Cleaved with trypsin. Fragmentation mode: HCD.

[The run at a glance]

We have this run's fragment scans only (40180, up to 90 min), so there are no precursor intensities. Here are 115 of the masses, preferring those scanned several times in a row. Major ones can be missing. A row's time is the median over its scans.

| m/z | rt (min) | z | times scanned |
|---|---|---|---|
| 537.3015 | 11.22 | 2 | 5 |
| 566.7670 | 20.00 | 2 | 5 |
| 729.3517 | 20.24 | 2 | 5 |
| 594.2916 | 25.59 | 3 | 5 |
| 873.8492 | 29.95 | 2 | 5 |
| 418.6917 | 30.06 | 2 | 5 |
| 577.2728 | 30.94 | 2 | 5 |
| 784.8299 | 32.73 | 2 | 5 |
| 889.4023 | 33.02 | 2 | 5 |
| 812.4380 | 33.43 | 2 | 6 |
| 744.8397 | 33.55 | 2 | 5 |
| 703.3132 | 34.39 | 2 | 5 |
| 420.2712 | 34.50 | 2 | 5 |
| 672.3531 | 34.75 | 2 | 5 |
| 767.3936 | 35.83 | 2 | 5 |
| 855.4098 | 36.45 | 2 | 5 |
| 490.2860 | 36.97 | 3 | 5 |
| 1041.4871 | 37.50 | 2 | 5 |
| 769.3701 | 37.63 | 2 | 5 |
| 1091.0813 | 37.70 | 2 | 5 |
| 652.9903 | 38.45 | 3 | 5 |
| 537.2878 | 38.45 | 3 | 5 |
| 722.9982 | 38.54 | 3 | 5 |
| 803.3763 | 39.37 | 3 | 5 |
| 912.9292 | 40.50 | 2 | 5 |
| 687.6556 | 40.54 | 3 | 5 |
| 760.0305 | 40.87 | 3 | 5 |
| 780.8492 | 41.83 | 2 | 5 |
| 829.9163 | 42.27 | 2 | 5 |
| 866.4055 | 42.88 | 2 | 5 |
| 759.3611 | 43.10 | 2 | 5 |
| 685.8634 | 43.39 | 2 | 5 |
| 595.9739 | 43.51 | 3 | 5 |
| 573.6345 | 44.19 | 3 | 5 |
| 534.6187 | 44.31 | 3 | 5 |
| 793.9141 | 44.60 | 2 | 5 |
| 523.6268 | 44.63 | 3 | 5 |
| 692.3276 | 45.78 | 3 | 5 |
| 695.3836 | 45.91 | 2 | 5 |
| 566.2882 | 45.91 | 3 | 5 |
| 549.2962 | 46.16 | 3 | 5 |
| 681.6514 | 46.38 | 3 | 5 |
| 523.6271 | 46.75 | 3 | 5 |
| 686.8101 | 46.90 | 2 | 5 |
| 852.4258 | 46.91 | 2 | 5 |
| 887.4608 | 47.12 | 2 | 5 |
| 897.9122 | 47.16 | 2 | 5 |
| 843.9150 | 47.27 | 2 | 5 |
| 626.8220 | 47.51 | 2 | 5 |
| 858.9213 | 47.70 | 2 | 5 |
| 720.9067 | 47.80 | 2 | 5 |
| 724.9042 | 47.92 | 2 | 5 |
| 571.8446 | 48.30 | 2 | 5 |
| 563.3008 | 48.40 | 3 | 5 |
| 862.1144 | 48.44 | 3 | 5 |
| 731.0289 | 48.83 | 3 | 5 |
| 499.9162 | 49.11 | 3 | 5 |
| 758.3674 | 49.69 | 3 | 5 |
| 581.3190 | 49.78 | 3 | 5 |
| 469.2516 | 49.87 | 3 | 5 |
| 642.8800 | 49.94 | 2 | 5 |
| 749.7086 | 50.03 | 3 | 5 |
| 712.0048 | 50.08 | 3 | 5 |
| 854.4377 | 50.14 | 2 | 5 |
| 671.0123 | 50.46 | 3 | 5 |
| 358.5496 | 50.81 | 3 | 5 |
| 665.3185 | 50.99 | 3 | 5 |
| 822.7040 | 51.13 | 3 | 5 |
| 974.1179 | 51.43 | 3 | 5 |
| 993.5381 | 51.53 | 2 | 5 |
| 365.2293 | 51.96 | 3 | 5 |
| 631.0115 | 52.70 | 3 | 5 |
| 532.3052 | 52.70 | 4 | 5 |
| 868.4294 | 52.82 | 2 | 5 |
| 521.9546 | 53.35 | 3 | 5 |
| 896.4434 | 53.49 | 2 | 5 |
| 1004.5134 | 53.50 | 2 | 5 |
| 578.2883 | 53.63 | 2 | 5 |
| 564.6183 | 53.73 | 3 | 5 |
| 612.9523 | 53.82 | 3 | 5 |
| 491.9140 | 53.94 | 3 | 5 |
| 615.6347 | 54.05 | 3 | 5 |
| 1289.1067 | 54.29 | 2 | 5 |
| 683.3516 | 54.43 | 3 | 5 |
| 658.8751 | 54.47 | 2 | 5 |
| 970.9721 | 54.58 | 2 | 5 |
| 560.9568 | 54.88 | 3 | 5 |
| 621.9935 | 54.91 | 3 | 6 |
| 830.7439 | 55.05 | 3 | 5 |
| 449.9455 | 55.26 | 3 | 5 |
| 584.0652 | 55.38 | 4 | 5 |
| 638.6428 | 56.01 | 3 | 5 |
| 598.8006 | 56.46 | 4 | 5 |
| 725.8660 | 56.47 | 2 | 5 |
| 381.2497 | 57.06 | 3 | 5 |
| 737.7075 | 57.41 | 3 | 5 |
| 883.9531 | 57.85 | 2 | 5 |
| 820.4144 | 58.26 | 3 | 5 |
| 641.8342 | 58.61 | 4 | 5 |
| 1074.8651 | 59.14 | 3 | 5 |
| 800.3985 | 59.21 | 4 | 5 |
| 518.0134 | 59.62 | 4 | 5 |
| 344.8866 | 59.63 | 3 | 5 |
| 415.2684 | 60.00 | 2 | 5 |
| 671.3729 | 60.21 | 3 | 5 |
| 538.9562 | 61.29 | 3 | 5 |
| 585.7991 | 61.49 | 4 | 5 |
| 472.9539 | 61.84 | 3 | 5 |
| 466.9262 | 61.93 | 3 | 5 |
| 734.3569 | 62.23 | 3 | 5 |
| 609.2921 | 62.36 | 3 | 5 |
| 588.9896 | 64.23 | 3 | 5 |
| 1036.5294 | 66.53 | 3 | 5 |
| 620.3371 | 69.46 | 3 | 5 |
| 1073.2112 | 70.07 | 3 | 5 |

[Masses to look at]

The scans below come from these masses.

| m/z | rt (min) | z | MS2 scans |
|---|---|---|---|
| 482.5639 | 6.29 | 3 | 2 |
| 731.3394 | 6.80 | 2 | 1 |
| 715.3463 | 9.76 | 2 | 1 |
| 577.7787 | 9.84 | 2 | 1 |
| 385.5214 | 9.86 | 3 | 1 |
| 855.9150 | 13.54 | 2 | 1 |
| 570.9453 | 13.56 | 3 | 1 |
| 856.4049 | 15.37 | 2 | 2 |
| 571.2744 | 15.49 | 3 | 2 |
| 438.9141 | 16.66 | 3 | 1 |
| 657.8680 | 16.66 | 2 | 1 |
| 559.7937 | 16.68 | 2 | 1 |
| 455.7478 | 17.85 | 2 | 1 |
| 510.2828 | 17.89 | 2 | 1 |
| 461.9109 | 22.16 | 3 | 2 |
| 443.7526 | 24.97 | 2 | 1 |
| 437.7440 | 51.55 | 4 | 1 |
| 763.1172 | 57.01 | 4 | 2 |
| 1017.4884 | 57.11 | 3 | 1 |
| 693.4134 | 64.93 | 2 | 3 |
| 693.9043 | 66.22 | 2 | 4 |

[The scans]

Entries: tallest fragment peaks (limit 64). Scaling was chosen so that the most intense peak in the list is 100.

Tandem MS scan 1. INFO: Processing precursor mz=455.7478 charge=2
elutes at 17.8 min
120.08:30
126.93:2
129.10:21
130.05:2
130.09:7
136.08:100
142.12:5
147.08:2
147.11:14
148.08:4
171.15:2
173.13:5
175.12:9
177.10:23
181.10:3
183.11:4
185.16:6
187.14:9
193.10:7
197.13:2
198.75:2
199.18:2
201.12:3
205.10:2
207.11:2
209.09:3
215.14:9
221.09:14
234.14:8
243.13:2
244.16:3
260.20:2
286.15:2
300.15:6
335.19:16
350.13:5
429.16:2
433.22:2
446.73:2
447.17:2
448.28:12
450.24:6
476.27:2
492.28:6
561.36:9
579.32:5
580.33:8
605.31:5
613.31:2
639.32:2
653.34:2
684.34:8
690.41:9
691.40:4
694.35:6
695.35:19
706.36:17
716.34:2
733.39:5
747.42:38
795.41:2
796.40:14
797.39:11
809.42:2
Interpreted peaks: 129.10 y1-H2O; 130.09 y1-NH3; 136.08 immonium Y; 147.11 y1; 187.14 IT-CO internal; 193.10 a2; 197.13 IT-H2O internal; 215.14 IT internal; 221.09 b2; 234.14 y2; 243.13 EI internal; 300.15 GEI internal; 335.19 y3; 350.13 b3; 448.28 y4; 561.36 y5; 690.41 y6; 747.42 y7
ID: YGEIITSK
Certainty: 99%

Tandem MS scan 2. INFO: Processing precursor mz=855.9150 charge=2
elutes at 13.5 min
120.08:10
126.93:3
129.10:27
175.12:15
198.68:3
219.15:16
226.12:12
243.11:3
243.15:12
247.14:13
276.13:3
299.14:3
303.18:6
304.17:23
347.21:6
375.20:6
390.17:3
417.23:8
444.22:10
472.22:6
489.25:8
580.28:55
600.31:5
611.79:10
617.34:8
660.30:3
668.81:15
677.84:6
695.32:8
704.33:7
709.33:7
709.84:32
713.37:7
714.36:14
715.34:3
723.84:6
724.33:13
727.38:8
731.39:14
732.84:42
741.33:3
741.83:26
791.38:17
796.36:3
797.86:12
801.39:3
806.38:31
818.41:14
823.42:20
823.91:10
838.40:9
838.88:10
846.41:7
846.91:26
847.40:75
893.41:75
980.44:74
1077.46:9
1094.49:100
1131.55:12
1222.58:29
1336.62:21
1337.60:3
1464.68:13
Interpreted peaks: 120.08 immonium F; 175.12 y1; 219.15 a2; 243.11 GAN internal; 243.15 NK internal; 247.14 b2; 276.13 FGA internal; 299.14 NSP internal; 303.18 y3; 304.17 b3; 347.21 a4; 375.20 b4; 472.22 b5-NH3; 489.25 b5; 580.28 y5; 600.31 b6-NH3; 611.79 y11++; 617.34 b6; 660.30 y12-NH3++; 668.81 y12++; 695.32 y6; 704.33 y13++; 713.37 b7-H2O; 714.36 b7-NH3; 723.84 y14-H2O++; 724.33 b14-H2O++; 731.39 b7; 732.84 y14++; 796.36 y7; 797.86 y15-NH3++; 801.39 b8-NH3; 806.38 y15++; 818.41 b8; 846.91 precursor-H2O++; 847.40 precursor-NH3++; 893.41 y8; 980.44 y9; 1077.46 y10-NH3; 1094.49 y10; 1131.55 b11; 1222.58 y11; 1336.62 y12; 1464.68 y14
ID: VFGANKNSPTDYNGAR
Certainty: 99%

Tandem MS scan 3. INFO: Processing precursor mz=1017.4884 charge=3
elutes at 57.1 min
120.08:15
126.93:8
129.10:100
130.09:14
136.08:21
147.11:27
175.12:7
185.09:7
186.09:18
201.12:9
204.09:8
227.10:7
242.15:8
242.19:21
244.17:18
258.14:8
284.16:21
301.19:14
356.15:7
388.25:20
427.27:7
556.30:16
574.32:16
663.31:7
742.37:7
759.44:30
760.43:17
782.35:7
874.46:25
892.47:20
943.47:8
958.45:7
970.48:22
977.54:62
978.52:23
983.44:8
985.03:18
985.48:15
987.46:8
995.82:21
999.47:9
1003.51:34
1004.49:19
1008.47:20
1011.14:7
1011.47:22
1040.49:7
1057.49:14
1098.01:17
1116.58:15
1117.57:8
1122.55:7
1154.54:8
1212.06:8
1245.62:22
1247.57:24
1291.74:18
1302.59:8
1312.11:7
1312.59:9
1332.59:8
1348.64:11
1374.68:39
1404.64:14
Interpreted peaks: 129.10 y1-H2O; 130.09 y1-NH3; 147.11 y1; 186.09 NA internal; 242.15 LQ internal; 242.19 b2; 258.14 y2-NH3; 388.25 y3; 427.27 b4; 556.30 b5; 574.32 y5; 742.37 b7; 759.44 y7; 874.46 y8; 970.48 b9; 985.48 y9-H2O; 995.82 precursor-CH4SO+++; 1003.51 y9; 1011.14 precursor-H2O+++; 1011.47 precursor-NH3+++; 1040.49 y18++; 1098.01 y19++; 1116.58 y10; 1122.55 y20-CH4SO++; 1154.54 y20++; 1212.06 y21++; 1245.62 y11; 1247.57 y22++; 1312.11 y23++; 1332.59 b12; 1374.68 y12; 1404.64 y25++
ID: LKNAEADLDSM(ox)QETIEELEDGKADLQK via the M+1 peak
Certainty: 99%

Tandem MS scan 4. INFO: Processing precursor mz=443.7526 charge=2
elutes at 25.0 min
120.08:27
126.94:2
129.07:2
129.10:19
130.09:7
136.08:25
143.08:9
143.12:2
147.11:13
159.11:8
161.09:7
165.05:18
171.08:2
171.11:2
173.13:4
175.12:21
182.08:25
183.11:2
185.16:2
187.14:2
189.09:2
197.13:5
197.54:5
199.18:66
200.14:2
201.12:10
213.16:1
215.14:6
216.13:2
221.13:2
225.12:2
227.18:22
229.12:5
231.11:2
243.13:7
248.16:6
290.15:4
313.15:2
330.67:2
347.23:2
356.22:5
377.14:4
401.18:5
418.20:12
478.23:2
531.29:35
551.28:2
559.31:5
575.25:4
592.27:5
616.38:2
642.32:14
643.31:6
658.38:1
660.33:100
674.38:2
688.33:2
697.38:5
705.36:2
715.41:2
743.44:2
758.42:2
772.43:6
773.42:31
Interpreted peaks: 175.12 y1; 199.18 a2; 215.14 LE-CO internal; 225.12 LE-H2O internal; 227.18 b2; 243.13 LE internal; 290.15 y2; 330.67 y5++; 356.22 b3; 401.18 y3-NH3; 418.20 y3; 531.29 y4; 642.32 y5-H2O; 643.31 y5-NH3; 660.33 y5; 773.42 y6
ID: LLELQDR
Certainty: 98%

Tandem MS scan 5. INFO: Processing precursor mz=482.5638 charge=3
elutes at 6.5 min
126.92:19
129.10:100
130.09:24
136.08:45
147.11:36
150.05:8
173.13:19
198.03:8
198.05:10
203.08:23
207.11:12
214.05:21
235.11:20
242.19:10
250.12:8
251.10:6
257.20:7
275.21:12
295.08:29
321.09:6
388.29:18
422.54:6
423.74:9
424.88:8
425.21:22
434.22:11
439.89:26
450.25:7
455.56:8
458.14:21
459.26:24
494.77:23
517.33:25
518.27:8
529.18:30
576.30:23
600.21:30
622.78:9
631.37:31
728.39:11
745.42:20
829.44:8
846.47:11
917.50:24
Interpreted peaks: 129.10 y1-H2O; 130.09 y1-NH3; 136.08 immonium Y; 147.11 y1; 207.11 YA-CO internal; 235.11 YA internal; 242.19 LK internal; 257.20 y2-H2O; 275.21 y2; 295.08 b2; 388.29 y3; 423.74 y7++; 450.25 y8-H2O++; 458.14 b3; 459.26 y8++; 494.77 y9++; 517.33 y4; 529.18 b4; 576.30 y10++; 600.21 b5; 631.37 y5; 728.39 y6-NH3; 745.42 y6; 829.44 y7-NH3; 846.47 y7; 917.50 y8
ID: M(ox)M(ox)YAATNNELKK
Certainty: 99%

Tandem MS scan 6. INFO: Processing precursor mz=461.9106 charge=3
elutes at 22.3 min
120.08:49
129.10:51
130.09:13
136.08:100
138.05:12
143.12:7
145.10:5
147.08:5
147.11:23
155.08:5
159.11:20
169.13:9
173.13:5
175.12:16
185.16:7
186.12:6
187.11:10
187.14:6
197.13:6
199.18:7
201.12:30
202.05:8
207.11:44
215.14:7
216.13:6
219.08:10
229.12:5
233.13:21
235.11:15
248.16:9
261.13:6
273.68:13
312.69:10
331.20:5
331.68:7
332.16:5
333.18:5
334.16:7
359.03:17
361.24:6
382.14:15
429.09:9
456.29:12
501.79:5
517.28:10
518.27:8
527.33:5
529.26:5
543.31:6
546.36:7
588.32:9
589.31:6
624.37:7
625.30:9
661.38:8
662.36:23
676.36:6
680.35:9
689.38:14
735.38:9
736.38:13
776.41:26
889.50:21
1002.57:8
Interpreted peaks: 129.10 y1-H2O; 130.09 y1-NH3; 136.08 immonium Y; 147.11 y1; 207.11 a2; 235.11 b2; 248.16 y2; 273.68 y5++; 331.20 y6++; 332.16 AM(ox)I internal; 361.24 y3; 382.14 b3; 501.79 y9++; 546.36 y5; 661.38 y6; 776.41 y7; 889.50 y8; 1002.57 y9
ID: YAM(ox)IIDDGKITK
Certainty: 99%

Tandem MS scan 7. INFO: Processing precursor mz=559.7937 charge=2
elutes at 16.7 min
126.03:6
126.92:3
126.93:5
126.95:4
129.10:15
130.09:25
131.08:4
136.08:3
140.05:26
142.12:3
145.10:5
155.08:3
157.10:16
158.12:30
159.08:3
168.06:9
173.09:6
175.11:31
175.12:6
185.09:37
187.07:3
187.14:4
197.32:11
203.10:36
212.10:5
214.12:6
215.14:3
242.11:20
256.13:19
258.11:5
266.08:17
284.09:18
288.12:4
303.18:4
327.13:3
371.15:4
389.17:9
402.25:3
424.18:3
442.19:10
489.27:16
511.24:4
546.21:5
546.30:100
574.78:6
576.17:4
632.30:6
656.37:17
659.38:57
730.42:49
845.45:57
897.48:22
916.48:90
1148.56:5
Interpreted peaks: 145.10 TA-CO internal; 155.08 TA-H2O internal; 159.08 AD-CO internal; 173.09 TA internal; 175.11 a2; 175.12 y1; 185.09 b2-H2O; 187.07 AD internal; 203.10 b2; 256.13 b3-H2O; 258.11 ADA internal; 288.12 TAD internal; 303.18 y2; 371.15 b4-H2O; 389.17 b4; 402.25 y3; 442.19 b5-H2O; 546.30 y5; 659.38 y6; 730.42 y7; 845.45 y8; 916.48 y9
ID: TTADALGSVQR
Certainty: 99%

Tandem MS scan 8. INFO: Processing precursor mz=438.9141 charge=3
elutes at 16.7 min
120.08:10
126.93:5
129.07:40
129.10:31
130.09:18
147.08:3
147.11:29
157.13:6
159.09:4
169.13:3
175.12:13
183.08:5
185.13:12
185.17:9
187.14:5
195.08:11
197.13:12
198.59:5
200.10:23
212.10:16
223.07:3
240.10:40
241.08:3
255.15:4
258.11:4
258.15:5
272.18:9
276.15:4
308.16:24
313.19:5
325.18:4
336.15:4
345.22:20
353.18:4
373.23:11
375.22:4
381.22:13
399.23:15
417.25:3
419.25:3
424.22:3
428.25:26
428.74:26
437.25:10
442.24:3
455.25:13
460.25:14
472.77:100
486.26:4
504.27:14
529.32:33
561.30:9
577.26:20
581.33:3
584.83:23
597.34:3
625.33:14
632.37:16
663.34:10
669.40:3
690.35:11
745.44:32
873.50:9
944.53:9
Interpreted peaks: 129.10 y1-H2O; 130.09 y1-NH3; 147.11 y1; 157.13 IA-CO internal; 185.13 IA internal; 200.10 AQ internal; 240.10 b2-H2O; 241.08 b2-NH3; 258.11 b2; 258.15 y2-H2O; 276.15 y2; 313.19 QIA internal; 353.18 b3-H2O; 373.23 y6++; 375.22 y3; 424.22 b4-H2O; 428.25 y7-H2O++; 428.74 y7-NH3++; 437.25 y7++; 472.77 y8++; 486.26 y4-H2O; 504.27 y4; 529.32 y9++; 584.83 y10-NH3++; 632.37 y5; 745.44 y6; 873.50 y7; 944.53 y8
ID: EQIAQLKEVEK
Certainty: 99%

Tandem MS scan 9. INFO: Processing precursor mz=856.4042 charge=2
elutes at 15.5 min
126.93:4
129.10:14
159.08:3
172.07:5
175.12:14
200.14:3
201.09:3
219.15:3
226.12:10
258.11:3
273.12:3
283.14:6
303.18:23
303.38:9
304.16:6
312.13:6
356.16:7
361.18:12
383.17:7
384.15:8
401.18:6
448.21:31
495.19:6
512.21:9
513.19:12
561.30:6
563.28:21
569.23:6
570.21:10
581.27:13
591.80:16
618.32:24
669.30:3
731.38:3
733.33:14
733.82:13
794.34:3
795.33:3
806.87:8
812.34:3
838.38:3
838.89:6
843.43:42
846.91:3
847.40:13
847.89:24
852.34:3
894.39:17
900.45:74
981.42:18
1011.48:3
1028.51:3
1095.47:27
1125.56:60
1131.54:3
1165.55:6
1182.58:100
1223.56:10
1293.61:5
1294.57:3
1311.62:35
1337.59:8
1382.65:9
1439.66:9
Relative to scan 2, the neutral mass is about 0.98 Da heavier. The peaks in common include that scan's b3, b7, b11, y1 and y3. Shifted by that mass: that scan's y5 to 581.27, y8 to 894.39, y9 to 981.42, y10 to 1095.47, y11 to 1223.56.
Interpreted peaks: 175.12 y1; 219.15 a2; 303.18 y3; 304.16 b3; 401.18 y4-NH3; 581.27 y5; 669.30 y12++; 731.38 b7; 733.33 y14++; 733.82 b14++; 806.87 y15++; 847.40 precursor-H2O++; 847.89 precursor-NH3++; 894.39 y8; 981.42 y9; 1095.47 y10; 1131.54 b11; 1223.56 y11; 1337.59 y12
ID: VFGANKNSPTDYN(deam)GAR
Certainty: 99%

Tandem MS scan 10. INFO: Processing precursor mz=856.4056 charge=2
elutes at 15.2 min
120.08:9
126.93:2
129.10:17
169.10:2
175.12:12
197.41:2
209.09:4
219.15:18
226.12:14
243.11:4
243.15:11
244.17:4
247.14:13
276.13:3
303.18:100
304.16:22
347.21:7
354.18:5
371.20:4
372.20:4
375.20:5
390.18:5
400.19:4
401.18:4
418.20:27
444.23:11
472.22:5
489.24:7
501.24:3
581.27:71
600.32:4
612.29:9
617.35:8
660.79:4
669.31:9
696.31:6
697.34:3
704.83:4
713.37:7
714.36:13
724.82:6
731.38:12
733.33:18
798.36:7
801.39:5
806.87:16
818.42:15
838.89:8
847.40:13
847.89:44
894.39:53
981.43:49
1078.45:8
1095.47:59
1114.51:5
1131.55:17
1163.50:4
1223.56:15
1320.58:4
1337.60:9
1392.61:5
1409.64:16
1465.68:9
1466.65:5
Same precursor as scan 9 and at about the same time. The peaks in common include that scan's y8, y9, y10, y11, y12, y12++, y14++ and y15++.
Interpreted peaks: 120.08 immonium F; 175.12 y1; 219.15 a2; 243.11 GAN internal; 243.15 NK internal; 247.14 b2; 276.13 FGA internal; 303.18 y3; 304.16 b3; 347.21 a4; 371.20 GANK internal; 375.20 b4; 390.18 FGAN internal; 400.19 y4-H2O; 401.18 y4-NH3; 418.20 y4; 472.22 b5-NH3; 489.24 b5; 581.27 y5; 600.32 b6-NH3; 612.29 y11++; 617.35 b6; 660.79 y12-NH3++; 669.31 y12++; 704.83 y13++; 713.37 b7-H2O; 714.36 b7-NH3; 724.82 b14-H2O++; 731.38 b7; 733.33 y14++; 798.36 y15-NH3++; 801.39 b8-NH3; 806.87 y15++; 818.42 b8; 847.40 precursor-H2O++; 847.89 precursor-NH3++; 894.39 y8; 981.43 y9; 1078.45 y10-NH3; 1095.47 y10; 1114.51 b11-NH3; 1131.55 b11; 1223.56 y11; 1320.58 y12-NH3; 1337.60 y12; 1392.61 b13-NH3; 1409.64 b13; 1466.65 b14
ID: VFGANKNSPTDYN(deam)GAR
Certainty: 99%

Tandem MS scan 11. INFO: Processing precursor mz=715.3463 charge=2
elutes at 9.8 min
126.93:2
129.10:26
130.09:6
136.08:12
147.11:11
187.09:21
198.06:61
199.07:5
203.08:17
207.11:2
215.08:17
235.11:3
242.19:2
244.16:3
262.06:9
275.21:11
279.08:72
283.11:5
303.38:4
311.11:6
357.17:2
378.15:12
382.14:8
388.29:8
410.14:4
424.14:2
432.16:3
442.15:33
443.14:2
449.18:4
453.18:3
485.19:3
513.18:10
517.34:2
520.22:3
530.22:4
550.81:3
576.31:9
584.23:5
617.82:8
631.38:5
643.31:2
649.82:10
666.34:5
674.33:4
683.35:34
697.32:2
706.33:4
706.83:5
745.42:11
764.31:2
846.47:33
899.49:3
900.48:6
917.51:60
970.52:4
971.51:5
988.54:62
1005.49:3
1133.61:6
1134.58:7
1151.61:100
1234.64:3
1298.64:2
Relative to scan 5, the neutral mass is about 15.99 Da lighter. The peaks in common include that scan's y2, y3, y4, y5, y6, y7, y8 and y10++. Shifted by that mass: scan 5's b2 to 279.08, b3 to 442.15, b4 to 513.18, b5 to 584.23.
Interpreted peaks: 129.10 y1-H2O; 130.09 y1-NH3; 136.08 immonium Y; 147.11 y1; 207.11 YA-CO internal; 215.08 b2-CH4SO; 235.11 YA internal; 242.19 LK internal; 275.21 y2; 279.08 b2; 283.11 M(ox)Y-CO internal; 311.11 M(ox)Y internal; 378.15 b3-CH4SO; 382.14 M(ox)YA internal; 388.29 y3; 424.14 b3-H2O; 442.15 b3; 449.18 b4-CH4SO; 485.19 a4; 513.18 b4; 517.34 y4; 520.22 b5-CH4SO; 576.31 y10++; 584.23 b5; 617.82 y11-CH4SO++; 631.38 y5; 649.82 y11++; 683.35 precursor-CH4SO++; 706.33 precursor-H2O++; 706.83 precursor-NH3++; 745.42 y6; 846.47 y7; 899.49 y8-H2O; 900.48 y8-NH3; 917.51 y8; 971.51 y9-NH3; 988.54 y9; 1134.58 y10-NH3; 1151.61 y10; 1234.64 y11-CH4SO; 1298.64 y11
ID: MM(ox)YAATNNELKK
Certainty: 99%

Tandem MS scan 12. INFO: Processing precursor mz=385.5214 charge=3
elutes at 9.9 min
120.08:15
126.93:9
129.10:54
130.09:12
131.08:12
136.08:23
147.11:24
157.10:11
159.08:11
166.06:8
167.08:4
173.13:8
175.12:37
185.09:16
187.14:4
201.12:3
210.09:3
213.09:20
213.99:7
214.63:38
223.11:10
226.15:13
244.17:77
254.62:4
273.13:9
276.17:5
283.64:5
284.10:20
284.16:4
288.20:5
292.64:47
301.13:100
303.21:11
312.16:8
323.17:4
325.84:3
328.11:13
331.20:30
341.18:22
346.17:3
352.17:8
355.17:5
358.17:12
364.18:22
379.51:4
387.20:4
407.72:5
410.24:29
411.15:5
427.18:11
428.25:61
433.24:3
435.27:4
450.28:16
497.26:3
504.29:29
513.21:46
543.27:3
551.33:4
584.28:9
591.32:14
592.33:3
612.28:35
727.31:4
Interpreted peaks: 129.10 y1-H2O; 130.09 y1-NH3; 136.08 immonium Y; 147.11 y1; 157.10 y3-H2O++; 167.08 PS-H2O internal; 185.09 PS internal; 213.09 PD internal; 214.63 y4++; 226.15 y2-H2O; 244.17 y2; 273.13 a2; 301.13 b2; 312.16 PDV internal; 331.20 y3; 410.24 y4-H2O; 427.18 PDVD internal; 428.25 y4; 513.21 b4; 543.27 y5; 584.28 a5; 612.28 b5
ID: YHPDVDPSPK
Certainty: 99%

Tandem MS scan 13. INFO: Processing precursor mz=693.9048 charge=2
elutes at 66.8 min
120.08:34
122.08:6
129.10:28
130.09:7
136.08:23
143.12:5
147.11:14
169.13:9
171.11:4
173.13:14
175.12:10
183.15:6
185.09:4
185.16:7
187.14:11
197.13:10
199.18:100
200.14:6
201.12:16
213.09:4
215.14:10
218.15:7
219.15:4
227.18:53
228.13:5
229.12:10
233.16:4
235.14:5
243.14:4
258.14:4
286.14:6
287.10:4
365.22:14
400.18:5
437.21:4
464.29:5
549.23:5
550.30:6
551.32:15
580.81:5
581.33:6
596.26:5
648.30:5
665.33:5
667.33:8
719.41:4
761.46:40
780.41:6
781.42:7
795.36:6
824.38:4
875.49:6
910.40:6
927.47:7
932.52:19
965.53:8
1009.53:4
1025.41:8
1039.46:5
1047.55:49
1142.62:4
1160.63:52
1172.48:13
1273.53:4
Interpreted peaks: 120.08 immonium F; 129.10 y1-H2O; 130.09 y1-NH3; 147.11 y1; 199.18 a2; 200.14 y2-H2O; 201.12 y2-NH3; 218.15 y2; 227.18 b2; 229.12 IN(deam) internal; 286.14 IN(deam)G internal; 287.10 N(deam)GN internal; 365.22 y3; 400.18 IN(deam)GN internal; 464.29 y4; 551.32 y5; 580.81 y11++; 761.46 y7; 875.49 y8; 932.52 y9; 1047.55 y10; 1142.62 y11-H2O; 1160.63 y11
ID: LIIN(deam)GNPISVFAK
Certainty: 99%

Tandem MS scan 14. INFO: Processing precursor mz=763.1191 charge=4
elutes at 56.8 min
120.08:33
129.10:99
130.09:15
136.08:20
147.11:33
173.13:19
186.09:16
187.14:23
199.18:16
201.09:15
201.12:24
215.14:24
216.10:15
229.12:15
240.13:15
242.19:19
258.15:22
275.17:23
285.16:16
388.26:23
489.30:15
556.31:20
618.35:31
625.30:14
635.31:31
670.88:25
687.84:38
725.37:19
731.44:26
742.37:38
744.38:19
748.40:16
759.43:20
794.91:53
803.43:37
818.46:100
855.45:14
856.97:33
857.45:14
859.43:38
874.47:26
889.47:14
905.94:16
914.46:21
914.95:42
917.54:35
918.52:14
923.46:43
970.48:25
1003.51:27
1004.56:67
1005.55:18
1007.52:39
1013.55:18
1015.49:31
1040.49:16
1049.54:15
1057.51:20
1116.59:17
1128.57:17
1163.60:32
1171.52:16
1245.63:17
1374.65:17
Interpreted peaks: 129.10 y1-H2O; 130.09 y1-NH3; 147.11 y1; 242.19 b2; 258.15 y2-NH3; 275.17 y2; 388.26 y3; 556.31 b5; 687.84 y12++; 742.37 b7; 744.38 y13++; 759.43 y7; 794.91 y14++; 855.45 b8; 857.45 y8-NH3; 859.43 y15++; 874.47 y8; 914.46 y16-H2O++; 914.95 y16-NH3++; 923.46 y16++; 970.48 b9; 1003.51 y9; 1040.49 y18++; 1057.51 b10; 1116.59 y10; 1245.63 y11; 1374.65 y12
ID: LKNAEADLDSM(ox)QETIEELEDGKADLQK
Certainty: 99%

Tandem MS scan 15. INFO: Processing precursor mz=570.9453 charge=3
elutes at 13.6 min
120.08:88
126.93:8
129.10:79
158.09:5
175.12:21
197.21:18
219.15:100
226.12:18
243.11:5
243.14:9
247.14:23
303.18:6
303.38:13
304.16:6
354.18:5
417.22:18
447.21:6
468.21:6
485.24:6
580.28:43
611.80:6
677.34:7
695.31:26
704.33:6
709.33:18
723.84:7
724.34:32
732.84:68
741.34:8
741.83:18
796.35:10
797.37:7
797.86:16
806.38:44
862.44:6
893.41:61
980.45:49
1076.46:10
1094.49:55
The same neutral mass as scan 2, at another charge and at about the same time. The peaks in common include scan 2's y7, y8, y9, y10, y11++, y13++, y14++ and y15++.
Interpreted peaks: 120.08 immonium F; 158.09 y1-NH3; 175.12 y1; 219.15 a2; 243.11 GAN internal; 243.14 NK internal; 247.14 b2; 303.18 y3; 304.16 b3; 417.22 y4; 447.21 y8++; 580.28 y5; 611.80 y11++; 695.31 y6; 704.33 y13++; 723.84 y14-H2O++; 724.34 b14-H2O++; 732.84 y14++; 796.35 y7; 797.37 y15-H2O++; 797.86 y15-NH3++; 806.38 y15++; 893.41 y8; 980.45 y9; 1076.46 y10-H2O; 1094.49 y10
ID: VFGANKNSPTDYNGAR
Certainty: 99%

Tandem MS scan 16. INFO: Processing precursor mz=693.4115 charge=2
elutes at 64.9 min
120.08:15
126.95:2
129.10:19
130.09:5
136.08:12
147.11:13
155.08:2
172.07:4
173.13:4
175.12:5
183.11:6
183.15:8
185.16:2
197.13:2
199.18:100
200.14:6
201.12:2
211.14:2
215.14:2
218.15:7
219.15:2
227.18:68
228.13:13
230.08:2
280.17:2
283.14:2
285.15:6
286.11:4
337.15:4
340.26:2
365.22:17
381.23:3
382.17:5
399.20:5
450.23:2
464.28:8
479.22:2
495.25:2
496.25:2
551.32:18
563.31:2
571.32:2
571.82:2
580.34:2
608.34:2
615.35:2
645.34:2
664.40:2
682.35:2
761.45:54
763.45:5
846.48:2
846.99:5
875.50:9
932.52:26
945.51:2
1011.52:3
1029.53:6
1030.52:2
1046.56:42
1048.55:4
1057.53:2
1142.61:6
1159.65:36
Compared with scan 13, this peptide measures about 0.99 Da lighter. Shared peaks include that scan's y1, y2, y3, y4, y5, y7, y8 and y9. Moved by the same mass: scan 13's y10 to 1046.56, y11 to 1159.65.
Interpreted peaks: 120.08 immonium F; 129.10 y1-H2O; 130.09 y1-NH3; 147.11 y1; 172.07 NG internal; 183.15 PI-CO internal; 199.18 a2; 200.14 y2-H2O; 201.12 y2-NH3; 211.14 PI internal; 218.15 y2; 227.18 b2; 228.13 IN internal; 285.15 ING internal; 286.11 NGN internal; 340.26 b3; 365.22 y3; 381.23 y7++; 399.20 INGN internal; 464.28 y4; 551.32 y5; 571.32 y11-H2O++; 571.82 y11-NH3++; 608.34 b6-NH3; 615.35 PISVFA internal; 664.40 y6; 761.45 y7; 875.50 y8; 932.52 y9; 1029.53 y10-NH3; 1046.56 y10; 1159.65 y11
ID: LIINGNPISVFAK
Certainty: 99%

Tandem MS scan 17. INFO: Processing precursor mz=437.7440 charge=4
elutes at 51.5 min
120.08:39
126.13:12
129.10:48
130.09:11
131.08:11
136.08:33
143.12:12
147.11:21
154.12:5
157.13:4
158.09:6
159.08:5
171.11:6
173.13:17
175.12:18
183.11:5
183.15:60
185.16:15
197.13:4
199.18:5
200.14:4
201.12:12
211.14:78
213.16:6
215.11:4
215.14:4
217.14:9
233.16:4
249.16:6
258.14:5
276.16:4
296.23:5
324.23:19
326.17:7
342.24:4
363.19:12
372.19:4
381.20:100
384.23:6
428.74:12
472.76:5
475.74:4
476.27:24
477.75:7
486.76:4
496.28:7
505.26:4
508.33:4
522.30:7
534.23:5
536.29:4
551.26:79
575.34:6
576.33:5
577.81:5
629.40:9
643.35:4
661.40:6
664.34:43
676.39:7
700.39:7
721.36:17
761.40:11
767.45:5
Interpreted peaks: 120.08 b3-H2O++; 129.10 y1-H2O; 130.09 y1-NH3; 147.11 y1; 258.14 y2-H2O; 276.16 y2; 363.19 y3; 372.19 b4; 476.27 y4; 477.75 b11-H2O++; 486.76 b11++; 536.29 b12++; 575.34 y5; 577.81 b13-H2O++; 676.39 y6
ID: KGADKSSLGAGVTVLSEK via the M+1 peak
Certainty: 90%

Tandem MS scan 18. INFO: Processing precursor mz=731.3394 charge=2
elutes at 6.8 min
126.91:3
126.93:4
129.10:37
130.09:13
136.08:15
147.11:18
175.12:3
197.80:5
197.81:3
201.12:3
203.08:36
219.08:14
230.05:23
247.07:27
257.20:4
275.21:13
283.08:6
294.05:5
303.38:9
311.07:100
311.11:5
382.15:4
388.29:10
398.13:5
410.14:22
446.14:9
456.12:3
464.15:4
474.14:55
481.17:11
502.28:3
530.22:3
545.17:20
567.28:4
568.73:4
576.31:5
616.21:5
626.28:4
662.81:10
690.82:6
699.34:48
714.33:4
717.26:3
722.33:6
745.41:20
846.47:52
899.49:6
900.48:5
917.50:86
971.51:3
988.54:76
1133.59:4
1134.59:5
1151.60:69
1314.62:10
Compared with scan 5, this peptide measures about 15.99 Da heavier. The peaks in common include scan 5's y1, y2, y3, y6, y7, y8 and y10++. Moved by the same mass: that scan's b2 to 311.07, b3 to 474.14, b4 to 545.17, b5 to 616.21.
Interpreted peaks: 129.10 y1-H2O; 130.09 y1-NH3; 136.08 immonium Y; 147.11 y1; 247.07 b2-CH4SO; 257.20 y2-H2O; 275.21 y2; 283.08 a2; 311.07 b2; 388.29 y3; 398.13 M(diox)YA internal; 410.14 b3-CH4SO; 446.14 a3; 456.12 b3-H2O; 474.14 b3; 481.17 b4-CH4SO; 545.17 b4; 576.31 y10++; 616.21 b5; 699.34 precursor-CH4SO++; 717.26 b6; 722.33 precursor-H2O++; 745.41 y6; 846.47 y7; 899.49 y8-H2O; 900.48 y8-NH3; 917.50 y8; 971.51 y9-NH3; 988.54 y9; 1133.59 y10-H2O; 1134.59 y10-NH3; 1151.60 y10; 1314.62 y11
ID: M(ox)M(diox)YAATNNELKK
Certainty: 90%

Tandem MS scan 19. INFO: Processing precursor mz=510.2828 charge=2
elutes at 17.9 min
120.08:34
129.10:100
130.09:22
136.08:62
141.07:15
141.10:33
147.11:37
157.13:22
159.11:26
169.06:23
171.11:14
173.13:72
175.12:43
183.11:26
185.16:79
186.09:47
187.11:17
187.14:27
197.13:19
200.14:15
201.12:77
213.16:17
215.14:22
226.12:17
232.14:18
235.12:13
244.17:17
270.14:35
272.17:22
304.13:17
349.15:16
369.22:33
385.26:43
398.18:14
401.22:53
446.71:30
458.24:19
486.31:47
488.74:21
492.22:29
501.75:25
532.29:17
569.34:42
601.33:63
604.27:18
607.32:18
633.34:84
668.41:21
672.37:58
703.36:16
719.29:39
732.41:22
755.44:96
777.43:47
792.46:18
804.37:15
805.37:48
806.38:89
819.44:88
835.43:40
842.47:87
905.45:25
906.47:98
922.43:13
Interpreted peaks: 173.13 a2; 175.12 y1; 183.11 b2-H2O; 201.12 b2; 270.14 b3-H2O; 369.22 b4-H2O; 385.26 y3; 401.22 y7-H2O++; 532.29 y4; 569.34 y5-CH4SO; 633.34 y5; 668.41 y6-CH4SO; 732.41 y6; 755.44 y7-CH4SO; 819.44 y7; 842.47 y8-CH4SO; 906.47 y8
ID: ISSVTM(ox)PIR
Certainty: 98%

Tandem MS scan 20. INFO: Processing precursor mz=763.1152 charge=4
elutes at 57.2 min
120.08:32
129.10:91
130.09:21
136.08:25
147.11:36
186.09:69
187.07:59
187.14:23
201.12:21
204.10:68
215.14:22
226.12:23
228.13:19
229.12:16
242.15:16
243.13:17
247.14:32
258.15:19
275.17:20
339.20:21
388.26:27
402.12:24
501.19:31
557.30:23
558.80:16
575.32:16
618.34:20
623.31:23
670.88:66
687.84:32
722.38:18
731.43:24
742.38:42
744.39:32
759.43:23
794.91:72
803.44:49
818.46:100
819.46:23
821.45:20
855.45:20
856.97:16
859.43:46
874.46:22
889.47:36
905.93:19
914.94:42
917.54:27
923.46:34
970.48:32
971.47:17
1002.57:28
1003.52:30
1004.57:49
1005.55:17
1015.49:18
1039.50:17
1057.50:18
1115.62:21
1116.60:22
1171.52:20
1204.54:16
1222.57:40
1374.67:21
The same precursor as scan 14 and at about the same time. The peaks in common include scan 14's y9, y10, y12, y12++, y13++, y14++, y15++ and y16++.
Interpreted peaks: 129.10 y1-H2O; 130.09 y1-NH3; 147.11 y1; 258.15 y2-NH3; 275.17 y2; 339.20 b3-NH3; 388.26 y3; 558.80 y10++; 623.31 y11++; 687.84 y12++; 742.38 b7; 744.39 y13++; 759.43 y7; 794.91 y14++; 855.45 b8; 859.43 y15++; 874.46 y8; 914.94 y16-NH3++; 923.46 y16++; 970.48 b9; 1003.52 y9; 1039.50 b10-H2O; 1057.50 b10; 1116.60 y10; 1204.54 b11; 1374.67 y12
ID: LKNAEADLDSM(ox)QETIEELEDGKADLQK
Certainty: 99%

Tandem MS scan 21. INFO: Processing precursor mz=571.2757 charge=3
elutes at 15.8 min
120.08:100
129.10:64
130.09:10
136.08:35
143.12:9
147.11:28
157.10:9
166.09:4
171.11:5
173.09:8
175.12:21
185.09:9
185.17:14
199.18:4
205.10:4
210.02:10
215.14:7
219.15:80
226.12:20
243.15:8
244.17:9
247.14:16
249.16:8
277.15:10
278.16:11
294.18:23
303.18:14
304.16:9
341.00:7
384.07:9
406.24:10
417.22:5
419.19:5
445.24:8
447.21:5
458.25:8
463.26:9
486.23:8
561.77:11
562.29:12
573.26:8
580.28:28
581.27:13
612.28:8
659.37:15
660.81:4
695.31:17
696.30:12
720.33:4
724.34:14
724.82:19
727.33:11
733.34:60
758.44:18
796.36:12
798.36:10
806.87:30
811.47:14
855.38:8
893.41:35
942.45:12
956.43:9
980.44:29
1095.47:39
Same neutral mass as scan 10, at another charge. A modification may sit on another residue here, which would move the fragments between the two sites. Shared peaks include that scan's b2, b3, y1, y3, y10, y11++, y14++ and y15++.
Interpreted peaks: 120.08 immonium F; 136.08 immonium Y; 157.10 SP-CO internal; 175.12 y1; 185.09 SP internal; 205.10 FG internal; 219.15 a2; 243.15 NK internal; 247.14 b2; 303.18 y3; 304.16 b3; 417.22 y4; 447.21 y8++; 580.28 y5; 612.28 y11++; 695.31 y6; 724.34 y14-H2O++; 724.82 b14-H2O++; 733.34 y14++; 796.36 y7; 798.36 y15-NH3++; 806.87 y15++; 893.41 y8; 980.44 y9; 1095.47 y10
ID: VFGANKN(deam)SPTDYNGAR
Certainty: 98%

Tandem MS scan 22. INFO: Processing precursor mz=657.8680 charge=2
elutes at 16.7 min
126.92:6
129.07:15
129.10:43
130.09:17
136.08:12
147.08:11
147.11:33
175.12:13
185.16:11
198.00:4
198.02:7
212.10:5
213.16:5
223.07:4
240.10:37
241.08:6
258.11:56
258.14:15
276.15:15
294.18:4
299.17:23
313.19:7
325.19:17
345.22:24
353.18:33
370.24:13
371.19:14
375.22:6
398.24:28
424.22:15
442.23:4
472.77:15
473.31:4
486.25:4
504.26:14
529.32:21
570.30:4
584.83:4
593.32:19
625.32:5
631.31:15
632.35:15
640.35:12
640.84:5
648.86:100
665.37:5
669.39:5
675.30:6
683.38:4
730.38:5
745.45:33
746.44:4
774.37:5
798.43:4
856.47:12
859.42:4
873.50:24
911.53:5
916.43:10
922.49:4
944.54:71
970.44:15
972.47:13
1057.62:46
Same neutral mass as scan 8, at another charge and at about the same time. Shared peaks include scan 8's y3, y4, y5, y6, y7, y8, y8++ and y9++.
Interpreted peaks: 129.10 y1-H2O; 130.09 y1-NH3; 147.11 y1; 240.10 b2-H2O; 241.08 b2-NH3; 258.11 b2; 258.14 y2-H2O; 276.15 y2; 313.19 QIA internal; 353.18 b3-H2O; 370.24 QLK internal; 371.19 b3; 375.22 y3; 424.22 b4-H2O; 442.23 b4; 472.77 y8++; 486.25 y4-H2O; 504.26 y4; 529.32 y9++; 584.83 y10-NH3++; 632.35 y5; 648.86 precursor-H2O++; 665.37 b6-H2O; 683.38 b6; 745.45 y6; 856.47 y7-NH3; 873.50 y7; 922.49 b8-H2O; 944.54 y8; 1057.62 y9
ID: EQIAQLKEVEK
Certainty: 99%

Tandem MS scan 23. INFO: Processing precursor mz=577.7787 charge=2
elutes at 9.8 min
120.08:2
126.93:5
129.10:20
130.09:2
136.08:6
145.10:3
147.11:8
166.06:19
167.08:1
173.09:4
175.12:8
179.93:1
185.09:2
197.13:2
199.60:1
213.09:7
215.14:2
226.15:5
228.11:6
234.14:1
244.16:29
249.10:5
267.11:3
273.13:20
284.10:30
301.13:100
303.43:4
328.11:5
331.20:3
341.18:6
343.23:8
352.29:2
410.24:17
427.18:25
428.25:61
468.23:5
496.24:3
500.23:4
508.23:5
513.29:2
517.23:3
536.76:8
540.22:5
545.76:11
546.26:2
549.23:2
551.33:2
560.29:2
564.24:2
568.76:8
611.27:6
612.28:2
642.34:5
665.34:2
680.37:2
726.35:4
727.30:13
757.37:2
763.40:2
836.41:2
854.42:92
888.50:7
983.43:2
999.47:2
Same neutral mass as scan 12, at another charge and at about the same time. The peaks in common include that scan's b2, b5, y1, y2, y3 and y4.
Interpreted peaks: 129.10 y1-H2O; 130.09 y1-NH3; 136.08 immonium Y; 147.11 y1; 167.08 PS-H2O internal; 185.09 PS internal; 213.09 PD internal; 226.15 y2-H2O; 244.16 y2; 273.13 a2; 301.13 b2; 331.20 y3; 410.24 y4-H2O; 427.18 PDVD internal; 428.25 y4; 496.24 y9++; 611.27 PDVDPS internal; 612.28 b5; 642.34 y6; 727.30 b6; 757.37 y7; 836.41 y8-H2O; 854.42 y8
ID: YHPDVDPSPK
Certainty: 99%

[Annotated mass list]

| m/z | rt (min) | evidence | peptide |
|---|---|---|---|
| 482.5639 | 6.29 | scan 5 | M(ox)M(ox)YAATNNELKK |
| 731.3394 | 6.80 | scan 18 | M(ox)M(diox)YAATNNELKK |
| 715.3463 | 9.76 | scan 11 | MM(ox)YAATNNELKK |
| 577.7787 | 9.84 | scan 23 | YHPDVDPSPK |
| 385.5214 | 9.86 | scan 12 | YHPDVDPSPK |
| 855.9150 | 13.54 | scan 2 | VFGANKNSPTDYNGAR |
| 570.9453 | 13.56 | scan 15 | VFGANKNSPTDYNGAR |
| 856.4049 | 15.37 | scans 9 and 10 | VFGANKNSPTDYN(deam)GAR |
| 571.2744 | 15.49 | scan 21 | VFGANKN(deam)SPTDYNGAR |
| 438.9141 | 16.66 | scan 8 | EQIAQLKEVEK |
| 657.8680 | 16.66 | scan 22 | EQIAQLKEVEK |
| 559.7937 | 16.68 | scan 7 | TTADALGSVQR |
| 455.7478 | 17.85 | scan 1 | YGEIITSK |
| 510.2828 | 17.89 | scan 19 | ISSVTM(ox)PIR |
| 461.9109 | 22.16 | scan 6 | YAM(ox)IIDDGKITK |
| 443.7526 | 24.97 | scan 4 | LLELQDR |
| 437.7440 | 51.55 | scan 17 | KGADKSSLGAGVTVLSEK via the M+1 peak |
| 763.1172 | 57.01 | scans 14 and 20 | LKNAEADLDSM(ox)QETIEELEDGKADLQK |
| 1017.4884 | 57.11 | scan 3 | LKNAEADLDSM(ox)QETIEELEDGKADLQK via the M+1 peak |
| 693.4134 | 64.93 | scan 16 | LIINGNPISVFAK |
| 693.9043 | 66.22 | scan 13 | LIIN(deam)GNPISVFAK |